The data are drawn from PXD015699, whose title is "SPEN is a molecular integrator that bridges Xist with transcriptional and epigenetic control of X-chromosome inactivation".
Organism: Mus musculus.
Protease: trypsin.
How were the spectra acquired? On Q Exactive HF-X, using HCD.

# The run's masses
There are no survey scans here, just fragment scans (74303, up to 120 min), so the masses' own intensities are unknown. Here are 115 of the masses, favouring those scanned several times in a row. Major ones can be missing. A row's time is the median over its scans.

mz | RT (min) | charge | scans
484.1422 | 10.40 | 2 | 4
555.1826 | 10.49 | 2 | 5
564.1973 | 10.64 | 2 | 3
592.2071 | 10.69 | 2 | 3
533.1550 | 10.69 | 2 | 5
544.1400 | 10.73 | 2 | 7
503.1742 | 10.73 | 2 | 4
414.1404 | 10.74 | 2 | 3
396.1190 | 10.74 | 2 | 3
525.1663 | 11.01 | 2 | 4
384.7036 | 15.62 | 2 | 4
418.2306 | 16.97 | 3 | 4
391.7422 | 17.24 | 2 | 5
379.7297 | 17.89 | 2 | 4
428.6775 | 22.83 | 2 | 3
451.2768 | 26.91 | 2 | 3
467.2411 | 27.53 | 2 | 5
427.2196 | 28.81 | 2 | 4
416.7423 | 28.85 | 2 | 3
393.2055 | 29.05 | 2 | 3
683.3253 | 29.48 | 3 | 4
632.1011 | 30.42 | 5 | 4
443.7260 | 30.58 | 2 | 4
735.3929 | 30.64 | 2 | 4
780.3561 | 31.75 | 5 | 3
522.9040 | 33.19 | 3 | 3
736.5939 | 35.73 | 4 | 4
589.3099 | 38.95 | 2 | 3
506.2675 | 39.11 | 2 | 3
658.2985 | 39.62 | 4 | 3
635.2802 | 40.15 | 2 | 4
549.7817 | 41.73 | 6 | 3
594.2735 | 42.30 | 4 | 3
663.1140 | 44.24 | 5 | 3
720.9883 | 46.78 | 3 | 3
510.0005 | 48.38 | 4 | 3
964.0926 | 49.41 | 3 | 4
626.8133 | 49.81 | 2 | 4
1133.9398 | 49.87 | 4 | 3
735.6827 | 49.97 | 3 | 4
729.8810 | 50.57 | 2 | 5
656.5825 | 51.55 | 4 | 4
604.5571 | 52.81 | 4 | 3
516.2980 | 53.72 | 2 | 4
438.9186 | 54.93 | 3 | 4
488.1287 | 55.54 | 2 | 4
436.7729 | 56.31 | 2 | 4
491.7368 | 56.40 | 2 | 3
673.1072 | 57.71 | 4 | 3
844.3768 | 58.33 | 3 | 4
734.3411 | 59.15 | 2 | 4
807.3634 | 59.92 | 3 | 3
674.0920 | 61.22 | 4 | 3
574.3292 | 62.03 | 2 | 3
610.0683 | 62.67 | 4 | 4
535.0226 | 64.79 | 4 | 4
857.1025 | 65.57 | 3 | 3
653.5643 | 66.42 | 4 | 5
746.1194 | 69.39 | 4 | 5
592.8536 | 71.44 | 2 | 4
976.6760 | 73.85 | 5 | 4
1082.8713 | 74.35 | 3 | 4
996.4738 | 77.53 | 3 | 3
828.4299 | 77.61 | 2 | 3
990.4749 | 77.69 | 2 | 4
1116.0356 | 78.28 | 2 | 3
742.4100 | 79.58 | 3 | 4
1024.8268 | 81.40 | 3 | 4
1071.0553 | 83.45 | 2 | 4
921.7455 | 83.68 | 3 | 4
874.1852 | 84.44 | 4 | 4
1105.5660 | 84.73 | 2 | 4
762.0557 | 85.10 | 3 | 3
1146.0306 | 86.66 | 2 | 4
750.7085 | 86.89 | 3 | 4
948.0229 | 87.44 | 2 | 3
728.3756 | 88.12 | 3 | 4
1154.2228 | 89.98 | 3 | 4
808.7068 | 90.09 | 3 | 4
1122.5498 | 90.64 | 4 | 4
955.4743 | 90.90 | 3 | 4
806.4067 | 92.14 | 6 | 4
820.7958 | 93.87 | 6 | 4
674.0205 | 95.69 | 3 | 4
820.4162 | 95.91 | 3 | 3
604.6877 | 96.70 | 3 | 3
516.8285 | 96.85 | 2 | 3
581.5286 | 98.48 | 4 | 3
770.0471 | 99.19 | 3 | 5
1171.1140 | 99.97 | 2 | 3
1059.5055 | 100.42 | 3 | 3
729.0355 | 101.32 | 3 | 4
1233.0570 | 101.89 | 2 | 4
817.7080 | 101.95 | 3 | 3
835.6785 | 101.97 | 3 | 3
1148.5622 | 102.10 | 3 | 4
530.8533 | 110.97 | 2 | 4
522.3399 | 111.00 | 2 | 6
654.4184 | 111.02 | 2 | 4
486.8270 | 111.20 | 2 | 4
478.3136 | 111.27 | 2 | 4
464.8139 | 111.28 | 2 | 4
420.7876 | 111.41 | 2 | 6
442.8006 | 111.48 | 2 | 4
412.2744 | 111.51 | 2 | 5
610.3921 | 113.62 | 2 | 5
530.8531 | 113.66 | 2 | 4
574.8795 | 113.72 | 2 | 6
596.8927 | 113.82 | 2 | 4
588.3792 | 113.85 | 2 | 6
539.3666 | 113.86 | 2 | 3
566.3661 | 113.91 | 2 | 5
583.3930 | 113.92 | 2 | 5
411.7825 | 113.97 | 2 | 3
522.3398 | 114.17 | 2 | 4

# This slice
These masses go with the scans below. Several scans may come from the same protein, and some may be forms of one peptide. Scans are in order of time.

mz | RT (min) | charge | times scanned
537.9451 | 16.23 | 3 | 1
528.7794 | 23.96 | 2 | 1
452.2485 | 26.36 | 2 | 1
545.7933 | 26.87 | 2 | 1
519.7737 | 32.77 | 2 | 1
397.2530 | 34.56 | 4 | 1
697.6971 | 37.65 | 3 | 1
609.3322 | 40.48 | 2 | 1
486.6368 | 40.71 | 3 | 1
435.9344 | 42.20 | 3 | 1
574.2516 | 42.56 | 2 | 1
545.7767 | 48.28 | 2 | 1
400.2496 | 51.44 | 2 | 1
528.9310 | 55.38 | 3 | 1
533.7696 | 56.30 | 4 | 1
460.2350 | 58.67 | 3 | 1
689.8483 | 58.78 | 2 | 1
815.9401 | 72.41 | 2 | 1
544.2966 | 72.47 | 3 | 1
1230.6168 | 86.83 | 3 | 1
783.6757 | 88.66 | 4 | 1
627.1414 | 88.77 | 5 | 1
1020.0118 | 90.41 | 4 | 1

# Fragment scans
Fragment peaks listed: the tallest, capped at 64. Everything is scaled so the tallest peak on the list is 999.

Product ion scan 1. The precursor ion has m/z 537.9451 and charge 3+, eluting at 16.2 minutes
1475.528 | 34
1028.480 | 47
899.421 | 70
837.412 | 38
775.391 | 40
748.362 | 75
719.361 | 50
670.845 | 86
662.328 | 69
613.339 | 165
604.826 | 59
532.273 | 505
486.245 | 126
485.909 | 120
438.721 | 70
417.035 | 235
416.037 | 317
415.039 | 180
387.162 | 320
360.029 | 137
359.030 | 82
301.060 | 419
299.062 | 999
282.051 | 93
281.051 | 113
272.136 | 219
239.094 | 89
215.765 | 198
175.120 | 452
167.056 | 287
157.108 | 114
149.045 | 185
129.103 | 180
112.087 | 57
Assignment: no reliable match

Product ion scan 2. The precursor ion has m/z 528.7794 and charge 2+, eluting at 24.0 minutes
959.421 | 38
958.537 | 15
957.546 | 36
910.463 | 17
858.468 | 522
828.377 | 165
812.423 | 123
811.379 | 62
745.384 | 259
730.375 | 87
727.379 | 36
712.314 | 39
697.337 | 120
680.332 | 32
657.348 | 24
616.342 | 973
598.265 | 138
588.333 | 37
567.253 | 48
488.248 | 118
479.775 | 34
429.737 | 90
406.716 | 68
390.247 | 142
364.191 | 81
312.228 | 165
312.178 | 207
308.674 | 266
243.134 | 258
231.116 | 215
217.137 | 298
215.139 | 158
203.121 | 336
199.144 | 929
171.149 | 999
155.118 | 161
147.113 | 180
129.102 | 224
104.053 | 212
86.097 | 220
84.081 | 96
Assignment: MLSHENVVK (0.99)
From: Serine/threonine-protein kinase Chk1 (Chek1, O35280)
Annotated peaks:
ion	m/z
y_1	147.113
y_5	588.333
y_7	812.423
y_7 2+	406.716
b_5	598.265
b_6	712.314
b_7	811.379
b_8	910.463
y_1-H2O	129.102
a_2	217.137
imm K-NH3	84.081
imm L/I	86.097
imm M	104.053
Looks chimeric with: VVLEPESRK [z=2] - b_2 199.144, b_3 312.228, y_3 390.247, y_5 616.342, y_6 745.384, y_7 858.468

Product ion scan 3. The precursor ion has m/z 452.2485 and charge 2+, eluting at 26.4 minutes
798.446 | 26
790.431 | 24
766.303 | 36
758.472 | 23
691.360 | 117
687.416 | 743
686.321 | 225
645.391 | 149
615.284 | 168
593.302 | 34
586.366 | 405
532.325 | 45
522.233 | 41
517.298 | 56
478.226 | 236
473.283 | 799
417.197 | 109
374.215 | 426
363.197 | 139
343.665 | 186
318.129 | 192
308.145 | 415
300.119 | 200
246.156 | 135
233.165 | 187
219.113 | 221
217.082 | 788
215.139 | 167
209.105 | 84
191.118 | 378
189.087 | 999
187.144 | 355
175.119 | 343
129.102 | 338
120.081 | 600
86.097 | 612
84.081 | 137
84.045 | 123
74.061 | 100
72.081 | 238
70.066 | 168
Assignment: SETLVQAR (0.99)
From: POU domain, class 5, transcription factor 1 (Pou5f1, P20263)
Annotated peaks:
ion	m/z
y_1	175.119
y_2	246.156
y_3	374.215
y_4	473.283
y_5	586.366
y_6	687.416
b_2	217.082
b_3	318.129
y_7-H2O	798.446
b_3-H2O	300.119
a_2	189.087
TL-CO internal	187.144
TL internal	215.139
imm V	72.081
imm T	74.061
imm E-H2O	84.045
imm L/I	86.097

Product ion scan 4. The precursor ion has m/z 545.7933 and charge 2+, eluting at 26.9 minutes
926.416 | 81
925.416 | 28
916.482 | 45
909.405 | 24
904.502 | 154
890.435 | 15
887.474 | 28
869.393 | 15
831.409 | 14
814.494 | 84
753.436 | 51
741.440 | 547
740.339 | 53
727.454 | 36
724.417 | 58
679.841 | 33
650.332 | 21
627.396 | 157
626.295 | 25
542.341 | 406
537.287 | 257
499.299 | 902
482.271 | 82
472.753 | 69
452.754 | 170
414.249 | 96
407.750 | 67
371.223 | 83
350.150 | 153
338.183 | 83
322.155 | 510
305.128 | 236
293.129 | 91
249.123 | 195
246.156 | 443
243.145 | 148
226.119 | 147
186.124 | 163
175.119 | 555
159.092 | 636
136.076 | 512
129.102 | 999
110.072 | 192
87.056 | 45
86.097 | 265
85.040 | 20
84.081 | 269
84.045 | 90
Assignment: WYNKPLNR (0.99)
From: Serine/threonine-protein kinase Chk1 (Chek1, O35280)
Annotated peaks:
ion	m/z
y_1	175.119
y_4	499.299
y_5	627.396
y_6	741.440
y_6 2+	371.223
y_7	904.502
y_7 2+	452.754
b_2	350.150
y_4-NH3	482.271
y_6-NH3	724.417
y_7-NH3	887.474
a_2	322.155
NK internal	243.145
imm K-NH3	84.081
imm L/I	86.097
imm N	87.056
imm Y	136.076
imm W	159.092

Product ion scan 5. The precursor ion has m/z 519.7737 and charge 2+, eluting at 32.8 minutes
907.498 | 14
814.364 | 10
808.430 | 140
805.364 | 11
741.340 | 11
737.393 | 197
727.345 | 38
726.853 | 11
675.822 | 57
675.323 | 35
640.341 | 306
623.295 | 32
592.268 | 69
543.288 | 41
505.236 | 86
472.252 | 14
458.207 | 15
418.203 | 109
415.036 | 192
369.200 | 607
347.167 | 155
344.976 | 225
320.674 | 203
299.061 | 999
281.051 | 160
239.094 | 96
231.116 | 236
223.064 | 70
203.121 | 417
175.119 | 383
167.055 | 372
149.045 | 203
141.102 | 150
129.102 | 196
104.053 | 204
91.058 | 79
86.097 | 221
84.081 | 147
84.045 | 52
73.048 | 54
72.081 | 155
Assignment: MVAPPAEPAR (0.99)
From: LIM domain-binding protein 1 (Ldb1, P70662)
Annotated peaks:
ion	m/z
y_1	175.119
y_4	472.252
y_5	543.288
y_6	640.341
y_6 2+	320.674
y_7	737.393
y_7 2+	369.200
y_8	808.430
y_9	907.498
b_2	231.116
a_2	203.121
imm V	72.081
imm E-H2O	84.045
imm M	104.053

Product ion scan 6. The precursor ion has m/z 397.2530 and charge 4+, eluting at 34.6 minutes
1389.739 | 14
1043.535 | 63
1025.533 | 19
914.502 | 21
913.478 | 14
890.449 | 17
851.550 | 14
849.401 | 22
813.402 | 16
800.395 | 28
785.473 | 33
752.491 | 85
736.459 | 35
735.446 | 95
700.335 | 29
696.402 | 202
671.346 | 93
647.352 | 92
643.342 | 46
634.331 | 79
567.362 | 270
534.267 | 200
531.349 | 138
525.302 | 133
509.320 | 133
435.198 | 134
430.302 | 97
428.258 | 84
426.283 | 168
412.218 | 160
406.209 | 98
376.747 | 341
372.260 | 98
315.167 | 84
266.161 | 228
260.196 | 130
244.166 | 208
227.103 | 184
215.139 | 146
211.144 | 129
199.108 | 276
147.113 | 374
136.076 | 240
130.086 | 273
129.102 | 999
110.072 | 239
Assignment: KGPELPLVPVKRPR (0.90)
From: U5 small nuclear ribonucleoprotein 40 kDa protein (Snrnp40, Q6PE01)
Annotated peaks:
ion	m/z
y_6	752.491
y_6 2+	376.747
y_7	851.550
y_7 2+	426.283
y_9 2+	531.349
b_4	412.218
b_5	525.302
b_7	735.446

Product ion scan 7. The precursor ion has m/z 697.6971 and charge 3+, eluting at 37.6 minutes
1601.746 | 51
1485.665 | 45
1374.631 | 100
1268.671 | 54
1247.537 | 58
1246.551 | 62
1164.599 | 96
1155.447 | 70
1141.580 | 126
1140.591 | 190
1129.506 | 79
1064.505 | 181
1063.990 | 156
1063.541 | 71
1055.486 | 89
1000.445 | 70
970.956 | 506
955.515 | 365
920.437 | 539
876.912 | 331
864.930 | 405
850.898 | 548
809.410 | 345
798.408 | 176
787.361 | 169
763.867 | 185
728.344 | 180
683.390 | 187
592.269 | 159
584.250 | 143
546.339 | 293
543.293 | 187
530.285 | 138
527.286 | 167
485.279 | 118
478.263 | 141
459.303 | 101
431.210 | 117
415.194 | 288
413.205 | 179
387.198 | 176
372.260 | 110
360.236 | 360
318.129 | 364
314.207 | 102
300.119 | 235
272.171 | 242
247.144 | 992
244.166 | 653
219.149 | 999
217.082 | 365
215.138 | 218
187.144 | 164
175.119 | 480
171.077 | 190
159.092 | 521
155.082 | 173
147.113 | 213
Assignment: VFVQGYEKGQPDEELKPK (0.90)
From: Tyrosine--tRNA ligase, cytoplasmic (Yars1, Q91WQ3)
Annotated peaks:
ion	m/z
y_1	147.113
y_2	244.166
y_3	372.260
y_8	955.515
y_8 2+	478.263
y_10	1140.591
y_14 2+	809.410
b_2	247.144
y_15-NH3 2+	864.930
a_2	219.149

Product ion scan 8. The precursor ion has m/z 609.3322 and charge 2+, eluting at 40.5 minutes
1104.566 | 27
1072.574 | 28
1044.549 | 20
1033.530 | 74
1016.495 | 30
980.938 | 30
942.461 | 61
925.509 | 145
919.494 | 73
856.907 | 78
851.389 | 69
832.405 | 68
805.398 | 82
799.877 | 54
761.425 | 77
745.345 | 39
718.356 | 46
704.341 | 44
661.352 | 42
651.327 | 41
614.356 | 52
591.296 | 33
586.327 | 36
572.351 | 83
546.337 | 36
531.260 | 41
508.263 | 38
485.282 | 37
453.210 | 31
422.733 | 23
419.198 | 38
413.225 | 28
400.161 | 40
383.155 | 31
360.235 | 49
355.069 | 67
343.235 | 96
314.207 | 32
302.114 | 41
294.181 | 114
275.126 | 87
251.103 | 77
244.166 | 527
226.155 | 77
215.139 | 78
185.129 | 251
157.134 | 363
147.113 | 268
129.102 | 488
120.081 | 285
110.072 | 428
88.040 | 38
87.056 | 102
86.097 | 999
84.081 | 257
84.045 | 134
Assignment: LANGTSSMIVPK (0.99)
From: F-box/WD repeat-containing protein 1A (Btrc, Q3ULA2)
Annotated peaks:
ion	m/z
y_1	147.113
y_2	244.166
y_3	343.235
y_7	761.425
y_9	919.494
y_10	1033.530
y_11	1104.566
b_2	185.129
y_1-H2O	129.102
y_2-H2O	226.155
y_8-H2O 2+	422.733
y_10-NH3	1016.495
y_10-H2O 2+	508.263
a_2	157.134
SSMI internal	419.198
imm K-NH3	84.081
imm L/I	86.097
imm N	87.056

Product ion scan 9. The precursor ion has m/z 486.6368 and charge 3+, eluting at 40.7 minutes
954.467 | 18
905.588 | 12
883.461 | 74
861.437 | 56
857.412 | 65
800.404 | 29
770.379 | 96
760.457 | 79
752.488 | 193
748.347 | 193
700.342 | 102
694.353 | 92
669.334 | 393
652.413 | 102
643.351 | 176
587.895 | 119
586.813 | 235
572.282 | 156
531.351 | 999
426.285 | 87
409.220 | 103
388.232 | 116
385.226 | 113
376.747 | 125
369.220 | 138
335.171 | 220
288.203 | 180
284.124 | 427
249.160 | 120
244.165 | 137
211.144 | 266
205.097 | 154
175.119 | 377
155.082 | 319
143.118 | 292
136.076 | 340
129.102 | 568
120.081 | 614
Compared with scan 6, this peptide measures about 128.09 Da lighter. Recurring here: scan 6's y_6, y_6 2+, y_7 2+ and y_9 2+. Shifted by that mass: scan 6's b_4 to 284.124 (b_3 here).
Assignment: GPELPLVPVKRPR (0.99)
From: U5 small nuclear ribonucleoprotein 40 kDa protein (Snrnp40, Q6PE01)
Annotated peaks:
ion	m/z
y_1	175.119
y_6	752.488
y_6 2+	376.747
y_7 2+	426.285
y_9 2+	531.351
y_10 2+	587.895
y_11 2+	652.413
b_2	155.082
b_3	284.124

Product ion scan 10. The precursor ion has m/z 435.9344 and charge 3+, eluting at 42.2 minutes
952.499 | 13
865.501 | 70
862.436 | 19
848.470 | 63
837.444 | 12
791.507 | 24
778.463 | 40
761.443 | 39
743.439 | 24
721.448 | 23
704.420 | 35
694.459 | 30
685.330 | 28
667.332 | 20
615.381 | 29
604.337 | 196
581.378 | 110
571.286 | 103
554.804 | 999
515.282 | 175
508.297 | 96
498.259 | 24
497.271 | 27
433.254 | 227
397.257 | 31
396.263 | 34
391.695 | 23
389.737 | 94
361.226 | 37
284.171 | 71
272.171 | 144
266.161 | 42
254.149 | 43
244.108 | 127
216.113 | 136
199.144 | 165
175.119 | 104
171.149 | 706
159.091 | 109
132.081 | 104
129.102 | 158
Assignment: KIDSAPLALLHK (0.90)
From: Serine/threonine-protein kinase Chk1 (Chek1, O35280)
Annotated peaks:
ion	m/z
y_2	284.171
y_3	397.257
y_5	581.378
y_6	694.459
y_7	791.507
y_7 2+	396.263
b_5	515.282
y_1-H2O	129.102
y_2-H2O	266.161
b_5-H2O	497.271
b_5-NH3	498.259

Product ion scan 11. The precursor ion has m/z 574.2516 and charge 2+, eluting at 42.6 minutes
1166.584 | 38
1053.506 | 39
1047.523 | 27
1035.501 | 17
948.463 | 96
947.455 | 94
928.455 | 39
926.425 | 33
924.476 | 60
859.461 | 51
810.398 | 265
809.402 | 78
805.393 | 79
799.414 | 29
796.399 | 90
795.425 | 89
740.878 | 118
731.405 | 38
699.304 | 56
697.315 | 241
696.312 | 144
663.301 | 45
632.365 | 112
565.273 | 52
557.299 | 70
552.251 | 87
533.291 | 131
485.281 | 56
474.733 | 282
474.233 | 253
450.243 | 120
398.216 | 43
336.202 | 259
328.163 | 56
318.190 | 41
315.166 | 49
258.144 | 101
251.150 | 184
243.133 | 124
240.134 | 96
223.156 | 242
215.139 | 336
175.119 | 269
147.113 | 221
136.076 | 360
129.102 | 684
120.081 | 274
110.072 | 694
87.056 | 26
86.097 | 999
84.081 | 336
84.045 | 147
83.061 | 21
Assignment: not identified
Part of the spectrum fits: LEGKELEEYVEKEK [z=3] - y_1 147.113, b_2 243.133, y_4 533.291, y_5 632.365, y_6 795.425, b_7 799.414, y_8 1053.506

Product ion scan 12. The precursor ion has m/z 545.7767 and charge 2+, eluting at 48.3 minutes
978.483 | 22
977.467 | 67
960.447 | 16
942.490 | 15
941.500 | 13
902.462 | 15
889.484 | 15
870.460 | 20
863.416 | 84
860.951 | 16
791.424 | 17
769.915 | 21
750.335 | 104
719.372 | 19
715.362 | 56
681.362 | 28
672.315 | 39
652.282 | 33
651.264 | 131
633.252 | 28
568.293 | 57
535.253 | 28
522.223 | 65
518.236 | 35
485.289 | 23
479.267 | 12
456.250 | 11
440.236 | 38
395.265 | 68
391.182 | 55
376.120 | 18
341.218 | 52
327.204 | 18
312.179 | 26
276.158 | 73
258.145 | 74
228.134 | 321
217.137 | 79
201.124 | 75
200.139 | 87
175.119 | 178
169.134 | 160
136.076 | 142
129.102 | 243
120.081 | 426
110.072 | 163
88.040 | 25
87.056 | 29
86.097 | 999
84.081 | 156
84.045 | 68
Assignment: INLVEMDEK (0.99)
From: Serine/threonine-protein kinase Chk1 (Chek1, O35280)
Annotated peaks:
ion	m/z
y_2	276.158
y_3	391.182
y_4	522.223
y_5	651.264
y_6	750.335
y_7	863.416
y_8	977.467
b_2	228.134
b_3	341.218
y_1-H2O	129.102
y_2-H2O	258.145
y_5-H2O	633.252
a_2	200.139
NLV internal	327.204
EMD internal	376.120
imm E-H2O	84.045
imm K-NH3	84.081
imm L/I	86.097
imm N	87.056
imm D	88.040

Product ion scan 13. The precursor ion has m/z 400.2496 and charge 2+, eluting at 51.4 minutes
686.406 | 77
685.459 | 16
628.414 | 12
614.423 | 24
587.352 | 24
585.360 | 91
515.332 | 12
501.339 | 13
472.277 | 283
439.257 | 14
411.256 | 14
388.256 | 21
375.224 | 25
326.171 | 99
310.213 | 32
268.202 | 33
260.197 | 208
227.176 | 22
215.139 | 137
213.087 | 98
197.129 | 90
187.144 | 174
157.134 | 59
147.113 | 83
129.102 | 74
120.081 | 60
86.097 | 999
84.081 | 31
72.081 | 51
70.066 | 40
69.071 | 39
Assignment: ITIPDIK (0.99)
From: Serine/threonine-protein kinase Chk1 (Chek1, O35280)
Annotated peaks:
ion	m/z
y_1	147.113
y_2	260.197
y_3	375.224
y_4	472.277
y_5	585.360
y_6	686.406
b_2	215.139
y_1-H2O	129.102
b_2-H2O	197.129
b_3-H2O	310.213
a_2	187.144
PD internal	213.087
IPD internal	326.171
IPDI internal	439.257
imm P	70.066
imm K-NH3	84.081
imm L/I	86.097
Looks chimeric with: LALLLQK [z=2] - y_3 388.256, y_4 501.339, y_5 614.423, y_6 685.459

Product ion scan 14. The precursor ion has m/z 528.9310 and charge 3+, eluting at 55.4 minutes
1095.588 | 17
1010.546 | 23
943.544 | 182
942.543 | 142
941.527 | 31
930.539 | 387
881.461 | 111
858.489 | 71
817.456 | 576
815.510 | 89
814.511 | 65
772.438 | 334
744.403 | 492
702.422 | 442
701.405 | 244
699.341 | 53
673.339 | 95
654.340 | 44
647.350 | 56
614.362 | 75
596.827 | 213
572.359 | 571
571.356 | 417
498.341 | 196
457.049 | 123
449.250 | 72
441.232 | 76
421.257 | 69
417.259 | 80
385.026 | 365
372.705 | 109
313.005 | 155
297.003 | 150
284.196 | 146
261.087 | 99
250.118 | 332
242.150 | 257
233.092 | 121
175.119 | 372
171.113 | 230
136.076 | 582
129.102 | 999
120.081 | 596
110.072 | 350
Assignment: NYDPTLHPFEVPR (0.99)
From: DDB1- and CUL4-associated factor 13 (Dcaf13, Q6PAC3)
Annotated peaks:
ion	m/z
y_1	175.119
y_5	647.350
y_6	744.403
y_6 2+	372.705
y_7	881.461
y_7 2+	441.232
y_9	1095.588
y_10 2+	596.827
y_11 2+	654.340
b_2-NH3	261.087
a_2	250.118
PTLH internal	449.250
imm H	110.072
imm F	120.081
imm Y	136.076

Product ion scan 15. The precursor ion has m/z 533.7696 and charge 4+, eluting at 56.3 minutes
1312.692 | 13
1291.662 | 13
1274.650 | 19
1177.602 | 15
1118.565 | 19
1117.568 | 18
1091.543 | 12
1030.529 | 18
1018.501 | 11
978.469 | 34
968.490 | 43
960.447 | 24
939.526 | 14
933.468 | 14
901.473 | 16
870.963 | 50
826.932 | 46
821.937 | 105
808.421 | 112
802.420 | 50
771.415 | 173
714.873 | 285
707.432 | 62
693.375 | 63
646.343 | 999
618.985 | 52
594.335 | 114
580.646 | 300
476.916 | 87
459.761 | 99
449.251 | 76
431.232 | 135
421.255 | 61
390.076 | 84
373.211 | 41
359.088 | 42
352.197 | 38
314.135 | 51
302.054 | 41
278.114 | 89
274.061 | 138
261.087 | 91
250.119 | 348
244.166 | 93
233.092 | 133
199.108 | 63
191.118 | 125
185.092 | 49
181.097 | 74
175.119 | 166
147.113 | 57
Against scan 14, this peptide measures about 547.28 Da heavier. The peaks in common include that scan's y_1. Moved by the same mass, divided by the ion's charge: scan 14's y_6 2+ to 646.343 (y_10 2+ here), y_7 2+ to 714.873 (y_11 2+ here).
Assignment: NYDPTLHPFEVPREYVR (0.99)
From: DDB1- and CUL4-associated factor 13 (Dcaf13, Q6PAC3)
Annotated peaks:
ion	m/z
y_1	175.119
y_7 2+	459.761
y_10 2+	646.343
y_10 3+	431.232
y_11 2+	714.873
y_11 3+	476.916
y_12 2+	771.415
y_13 2+	821.937
y_14 3+	580.646
y_15 3+	618.985
b_2	278.114
y_6-NH3	802.420
y_8-NH3	1030.529
y_9-NH3	1177.602
y_10-NH3	1274.650
b_2-NH3	261.087
a_2	250.119
PT-H2O internal	181.097
PT internal	199.108
DPT internal	314.135
TLH internal	352.197
PTLH internal	449.251
PTLHPF internal	693.375

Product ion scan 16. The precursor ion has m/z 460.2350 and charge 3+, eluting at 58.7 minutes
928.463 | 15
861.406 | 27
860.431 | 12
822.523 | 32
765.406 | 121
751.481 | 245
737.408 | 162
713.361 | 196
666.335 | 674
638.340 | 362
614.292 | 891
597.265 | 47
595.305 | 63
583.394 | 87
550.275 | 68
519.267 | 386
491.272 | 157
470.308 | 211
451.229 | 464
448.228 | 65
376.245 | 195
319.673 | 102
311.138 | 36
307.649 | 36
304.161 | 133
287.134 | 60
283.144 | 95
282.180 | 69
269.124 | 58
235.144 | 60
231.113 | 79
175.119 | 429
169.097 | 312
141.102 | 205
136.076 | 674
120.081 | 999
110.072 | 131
Assignment: SRGFAFVYFER (0.99)
From: Transformer-2 protein homolog alpha (Tra2a, Q6PFR5)
Annotated peaks:
ion	m/z
y_1	175.119
y_2	304.161
y_3	451.229
y_4	614.292
y_4 2+	307.649
y_5	713.361
y_6	860.431
b_4	448.228
b_5	519.267
b_6	666.335
b_7	765.406
b_8	928.463
y_2-NH3	287.134
y_4-NH3	597.265
a_5	491.272
a_6	638.340
a_7	737.408
YF-CO internal	283.144
YF internal	311.138
imm F	120.081
imm Y	136.076

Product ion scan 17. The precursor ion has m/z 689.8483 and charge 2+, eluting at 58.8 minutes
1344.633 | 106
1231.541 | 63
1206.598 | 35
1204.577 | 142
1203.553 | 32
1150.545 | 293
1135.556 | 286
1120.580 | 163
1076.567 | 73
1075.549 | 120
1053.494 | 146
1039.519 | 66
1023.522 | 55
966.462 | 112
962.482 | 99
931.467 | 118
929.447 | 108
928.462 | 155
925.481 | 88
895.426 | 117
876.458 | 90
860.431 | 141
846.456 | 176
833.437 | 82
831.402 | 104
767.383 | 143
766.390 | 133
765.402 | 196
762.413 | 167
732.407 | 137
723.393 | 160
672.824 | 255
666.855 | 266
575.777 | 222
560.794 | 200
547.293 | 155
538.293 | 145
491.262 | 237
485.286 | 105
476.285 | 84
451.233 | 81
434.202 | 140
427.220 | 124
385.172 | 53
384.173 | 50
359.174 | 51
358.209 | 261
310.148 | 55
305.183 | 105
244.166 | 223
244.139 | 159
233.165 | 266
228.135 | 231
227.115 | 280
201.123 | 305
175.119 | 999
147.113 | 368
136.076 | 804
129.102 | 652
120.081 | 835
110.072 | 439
The same neutral mass as scan 16, at another charge and at about the same time. Shared peaks include that scan's b_7, b_8, y_1, y_3 and y_6.
Assignment: SRGFAFVYFER (0.99)
From: Transformer-2 protein homolog alpha (Tra2a, Q6PFR5)
Annotated peaks:
ion	m/z
y_1	175.119
y_3	451.233
y_6	860.431
y_7	931.467
y_9	1135.556
b_2	244.139
b_7	765.402
b_8	928.462
b_9	1075.549
b_10	1204.577
y_3-NH3	434.202
b_2-NH3	227.115
imm F	120.081
imm Y	136.076
Looks chimeric with: LFTAHNNMTNYATVWASK [z=3] - y_1 147.113, y_3 305.183, y_4 491.262, y_7 762.413, y_8 925.481, y_9 1039.519

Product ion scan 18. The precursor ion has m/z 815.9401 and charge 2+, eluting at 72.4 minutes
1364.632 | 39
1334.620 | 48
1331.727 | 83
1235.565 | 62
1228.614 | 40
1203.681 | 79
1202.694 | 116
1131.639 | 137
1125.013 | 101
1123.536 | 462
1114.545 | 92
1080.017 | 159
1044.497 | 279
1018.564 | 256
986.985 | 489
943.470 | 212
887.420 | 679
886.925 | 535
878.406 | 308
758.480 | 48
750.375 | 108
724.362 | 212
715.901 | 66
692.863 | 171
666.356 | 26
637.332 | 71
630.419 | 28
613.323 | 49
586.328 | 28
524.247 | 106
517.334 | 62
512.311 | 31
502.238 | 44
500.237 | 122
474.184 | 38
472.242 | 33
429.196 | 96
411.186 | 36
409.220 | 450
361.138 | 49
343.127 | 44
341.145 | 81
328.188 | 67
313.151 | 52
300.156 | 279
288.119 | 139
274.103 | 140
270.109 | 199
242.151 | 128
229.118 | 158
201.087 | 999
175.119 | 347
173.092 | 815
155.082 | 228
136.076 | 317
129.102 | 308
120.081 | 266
Assignment: AEVEAIMEQLKELK (0.99)
From: Outer dense fiber protein 2 (Odf2, A3KGV1)
Annotated peaks:
ion	m/z
y_4	517.334
y_5	630.419
y_6	758.480
y_8	1018.564
y_9	1131.639
y_10	1202.694
y_11	1331.727
y_12 2+	715.901
b_2	201.087
b_3	300.156
b_4	429.196
b_5	500.237
b_6	613.323
b_10	1114.545
y_1-H2O	129.102
b_4-H2O	411.186
a_2	173.092
a_5	472.242
IMEQ internal	502.238

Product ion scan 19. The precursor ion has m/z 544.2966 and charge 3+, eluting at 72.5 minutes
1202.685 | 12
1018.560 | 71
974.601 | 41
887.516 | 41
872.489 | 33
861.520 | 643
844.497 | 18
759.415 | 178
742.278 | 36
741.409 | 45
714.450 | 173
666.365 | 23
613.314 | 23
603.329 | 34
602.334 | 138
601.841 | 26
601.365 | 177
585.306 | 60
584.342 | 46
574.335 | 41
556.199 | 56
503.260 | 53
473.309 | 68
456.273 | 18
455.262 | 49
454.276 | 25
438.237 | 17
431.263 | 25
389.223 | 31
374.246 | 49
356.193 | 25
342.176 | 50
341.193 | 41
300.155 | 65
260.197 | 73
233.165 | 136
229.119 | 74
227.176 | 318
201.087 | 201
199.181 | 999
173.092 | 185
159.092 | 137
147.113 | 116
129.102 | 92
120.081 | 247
Same neutral mass as scan 18, in a different charge state and at about the same time. Recurring here: that scan's b_2, b_3, b_6, y_8 and y_10.
Assignment: AEVEAIMEQLKELK (0.99)
From: Outer dense fiber protein 2 (Odf2, A3KGV1)
Annotated peaks:
ion	m/z
y_1	147.113
y_2	260.197
y_7	887.516
y_8	1018.560
y_10	1202.685
y_10 2+	601.841
y_11 2+	666.365
b_2	201.087
b_3	300.155
b_6	613.314
y_1-H2O	129.102
a_2	173.092
Looks chimeric with: LIFLQNVIK [z=2] - b_2 227.176, b_3 374.246, y_4 473.309, y_5 601.365, y_6 714.450, y_7 861.520, y_8 974.601

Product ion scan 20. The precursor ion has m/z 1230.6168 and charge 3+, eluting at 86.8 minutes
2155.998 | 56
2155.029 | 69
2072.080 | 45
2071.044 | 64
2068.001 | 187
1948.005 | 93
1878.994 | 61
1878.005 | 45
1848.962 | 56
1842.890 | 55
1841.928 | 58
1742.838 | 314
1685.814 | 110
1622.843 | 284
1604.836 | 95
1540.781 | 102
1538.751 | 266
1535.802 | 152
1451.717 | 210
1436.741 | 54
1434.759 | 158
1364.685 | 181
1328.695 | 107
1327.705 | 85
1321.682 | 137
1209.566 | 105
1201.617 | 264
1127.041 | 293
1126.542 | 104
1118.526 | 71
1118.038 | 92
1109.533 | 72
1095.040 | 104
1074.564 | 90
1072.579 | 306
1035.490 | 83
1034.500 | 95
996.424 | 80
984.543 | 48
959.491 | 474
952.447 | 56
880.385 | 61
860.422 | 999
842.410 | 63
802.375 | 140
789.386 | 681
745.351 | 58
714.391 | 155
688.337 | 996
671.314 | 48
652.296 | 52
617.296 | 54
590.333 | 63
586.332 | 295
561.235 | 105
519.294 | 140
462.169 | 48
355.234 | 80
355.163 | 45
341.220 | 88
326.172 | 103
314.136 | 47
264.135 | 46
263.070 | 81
Assignment: IQLKPEQFSSYLTSPEVGFSSYELVATPNNTSR (0.99)
From: 7SK snRNA methylphosphate capping enzyme (Mepce, Q8K3A9)
Annotated peaks:
ion	m/z
y_6	688.337
y_7	789.386
y_8	860.422
y_9	959.491
y_10	1072.579
y_11	1201.617
y_12	1364.685
y_13	1451.717
y_14	1538.751
y_15	1685.814
y_16	1742.838
y_19	2068.001
y_19 2+	1034.500
y_20	2155.029
b_3	355.234
b_8	984.543
b_11	1321.682
b_12	1434.759
b_13	1535.802
b_14	1622.843
b_17	1948.005
y_6-NH3	671.314
y_8-H2O	842.410
b_14-H2O	1604.836
SPE internal	314.136
PEV internal	326.172
PEQ internal	355.163
PEVGFS internal	617.296

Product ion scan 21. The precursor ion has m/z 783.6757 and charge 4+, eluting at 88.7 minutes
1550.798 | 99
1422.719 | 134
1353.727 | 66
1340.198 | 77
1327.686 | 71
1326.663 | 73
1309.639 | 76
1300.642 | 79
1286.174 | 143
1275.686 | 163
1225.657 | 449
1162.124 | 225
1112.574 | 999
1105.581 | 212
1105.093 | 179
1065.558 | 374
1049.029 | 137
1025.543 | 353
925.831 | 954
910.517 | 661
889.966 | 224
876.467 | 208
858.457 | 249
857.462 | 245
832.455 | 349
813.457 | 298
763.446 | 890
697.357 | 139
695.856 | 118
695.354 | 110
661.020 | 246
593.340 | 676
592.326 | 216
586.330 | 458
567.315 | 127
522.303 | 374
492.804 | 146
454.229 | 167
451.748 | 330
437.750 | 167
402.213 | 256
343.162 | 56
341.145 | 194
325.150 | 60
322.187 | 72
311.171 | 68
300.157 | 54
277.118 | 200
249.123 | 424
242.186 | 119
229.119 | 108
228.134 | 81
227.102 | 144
Assignment: DIKPENLLLDERDNLKISDFGLATVFR (0.99)
From: Serine/threonine-protein kinase Chk1 (Chek1, O35280)
Annotated peaks:
ion	m/z
y_2	322.187
y_4	522.303
y_5	593.340
y_7	763.446
y_8	910.517
y_9	1025.543
y_10	1112.574
y_11	1225.657
y_17 3+	661.020
y_19 2+	1105.093
y_24 3+	925.831
b_2	229.119
b_6	697.357
b_15 2+	889.966
b_10-H2O 2+	567.315
PE internal	227.102
NL internal	228.134
IK internal	242.186
PEN internal	341.145
DNL internal	343.162
PENL internal	454.229

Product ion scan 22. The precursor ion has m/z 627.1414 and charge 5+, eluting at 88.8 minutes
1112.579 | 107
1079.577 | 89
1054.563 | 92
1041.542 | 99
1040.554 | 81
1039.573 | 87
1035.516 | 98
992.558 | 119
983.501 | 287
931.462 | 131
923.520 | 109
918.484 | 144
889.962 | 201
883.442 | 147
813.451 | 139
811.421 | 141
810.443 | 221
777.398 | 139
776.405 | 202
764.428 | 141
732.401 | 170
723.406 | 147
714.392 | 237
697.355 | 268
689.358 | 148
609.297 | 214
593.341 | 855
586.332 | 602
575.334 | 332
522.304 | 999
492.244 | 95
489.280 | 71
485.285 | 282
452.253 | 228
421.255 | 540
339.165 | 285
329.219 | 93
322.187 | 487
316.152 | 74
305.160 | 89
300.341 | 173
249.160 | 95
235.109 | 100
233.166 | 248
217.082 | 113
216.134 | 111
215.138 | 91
Same neutral mass as scan 21, in a different charge state and at about the same time. The peaks in common include scan 21's b_6, b_15 2+, y_2, y_4, y_5 and y_10.
Assignment: DIKPENLLLDERDNLKISDFGLATVFR (0.90)
From: Serine/threonine-protein kinase Chk1 (Chek1, O35280)
Annotated peaks:
ion	m/z
y_2	322.187
y_3	421.255
y_4	522.304
y_5	593.341
y_10	1112.579
b_6	697.355
b_7	810.443
b_8	923.520
b_13 2+	776.405
b_15 2+	889.962
y_2-NH3	305.160
y_5-H2O	575.334
a_3	329.219
ISD internal	316.152

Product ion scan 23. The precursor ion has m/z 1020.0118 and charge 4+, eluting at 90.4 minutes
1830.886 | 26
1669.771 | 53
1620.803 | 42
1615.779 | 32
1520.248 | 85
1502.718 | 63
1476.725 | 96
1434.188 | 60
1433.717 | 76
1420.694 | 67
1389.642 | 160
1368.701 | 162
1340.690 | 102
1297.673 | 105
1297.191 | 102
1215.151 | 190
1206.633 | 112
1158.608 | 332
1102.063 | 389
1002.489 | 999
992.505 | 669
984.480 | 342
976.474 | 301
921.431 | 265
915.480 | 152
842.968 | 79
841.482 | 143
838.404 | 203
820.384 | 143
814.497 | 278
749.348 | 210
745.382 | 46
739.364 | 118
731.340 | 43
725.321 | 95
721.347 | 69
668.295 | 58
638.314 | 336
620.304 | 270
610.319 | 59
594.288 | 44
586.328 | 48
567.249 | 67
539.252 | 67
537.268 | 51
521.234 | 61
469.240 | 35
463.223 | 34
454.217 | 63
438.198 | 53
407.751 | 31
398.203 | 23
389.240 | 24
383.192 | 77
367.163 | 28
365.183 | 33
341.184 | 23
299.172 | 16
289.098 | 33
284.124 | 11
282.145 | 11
Assignment: GHADSVTGLSLSSEGSYLLSNAMDNTVRVWDVRPFAPK (0.90)
From: U5 small nuclear ribonucleoprotein 40 kDa protein (Snrnp40, Q6PE01)
Annotated peaks:
ion	m/z
y_7	814.497
y_7 2+	407.751
y_14 2+	842.968
y_19 2+	1102.063
y_20 2+	1158.608
y_21 2+	1215.151
y_24 2+	1368.701
y_26 2+	1476.725
y_27 2+	1520.248
y_37 3+	1340.690
b_6	567.249
b_6 2+	284.124
b_7	668.295
b_8	725.321
b_9	838.404
b_10 2+	463.223
y_17-H2O 2+	992.505
y_21-NH3 2+	1206.633
b_9-H2O	820.384
b_10-H2O 2+	454.217

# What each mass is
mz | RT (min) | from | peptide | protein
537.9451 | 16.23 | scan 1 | unassigned | -
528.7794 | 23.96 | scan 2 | MLSHENVVK | Chek1
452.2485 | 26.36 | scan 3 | SETLVQAR | Pou5f1
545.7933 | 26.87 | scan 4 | WYNKPLNR | Chek1
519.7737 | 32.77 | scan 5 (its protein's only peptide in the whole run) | MVAPPAEPAR | Ldb1 (rests on one peptide)
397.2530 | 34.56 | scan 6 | KGPELPLVPVKRPR | Snrnp40
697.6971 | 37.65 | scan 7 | VFVQGYEKGQPDEELKPK | Yars1
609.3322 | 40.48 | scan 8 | LANGTSSMIVPK | Btrc
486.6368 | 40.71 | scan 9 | GPELPLVPVKRPR | Snrnp40
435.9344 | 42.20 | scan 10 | KIDSAPLALLHK | Chek1
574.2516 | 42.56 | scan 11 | unassigned | -
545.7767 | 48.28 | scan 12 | INLVEMDEK | Chek1
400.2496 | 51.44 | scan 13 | ITIPDIK | Chek1
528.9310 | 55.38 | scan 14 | NYDPTLHPFEVPR | Dcaf13
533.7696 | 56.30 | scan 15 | NYDPTLHPFEVPREYVR | Dcaf13
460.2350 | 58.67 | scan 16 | SRGFAFVYFER | Tra2a
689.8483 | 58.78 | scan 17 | SRGFAFVYFER | Tra2a
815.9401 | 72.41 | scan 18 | AEVEAIMEQLKELK | Odf2
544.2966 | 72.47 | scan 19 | AEVEAIMEQLKELK | Odf2
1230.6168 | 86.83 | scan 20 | IQLKPEQFSSYLTSPEVGFSSYELVATPNNTSR | Mepce
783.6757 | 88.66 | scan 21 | DIKPENLLLDERDNLKISDFGLATVFR | Chek1
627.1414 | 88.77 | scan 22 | DIKPENLLLDERDNLKISDFGLATVFR | Chek1
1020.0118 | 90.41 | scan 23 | GHADSVTGLSLSSEGSYLLSNAMDNTVRVWDVRPFAPK | Snrnp40

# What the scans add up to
- Scans 2, 4, 10, 12, 13, 21 and 22: 6 peptides of Serine/threonine-protein kinase Chk1 (Chek1, O35280). These scans cover residues 61-69, 130-156, 233-244, 254-260, 264-271 and 428-436 of its 476 residues.
- Scans 6, 9 and 23: 3 peptides of U5 small nuclear ribonucleoprotein 40 kDa protein (Snrnp40, Q6PE01). These scans cover residues 8-21 and 234-271 of its 358 residues.
- Scans 14 and 15: 2 peptides of DDB1- and CUL4-associated factor 13 (Dcaf13, Q6PAC3). These scans cover residues 27-43 of its 445 residues.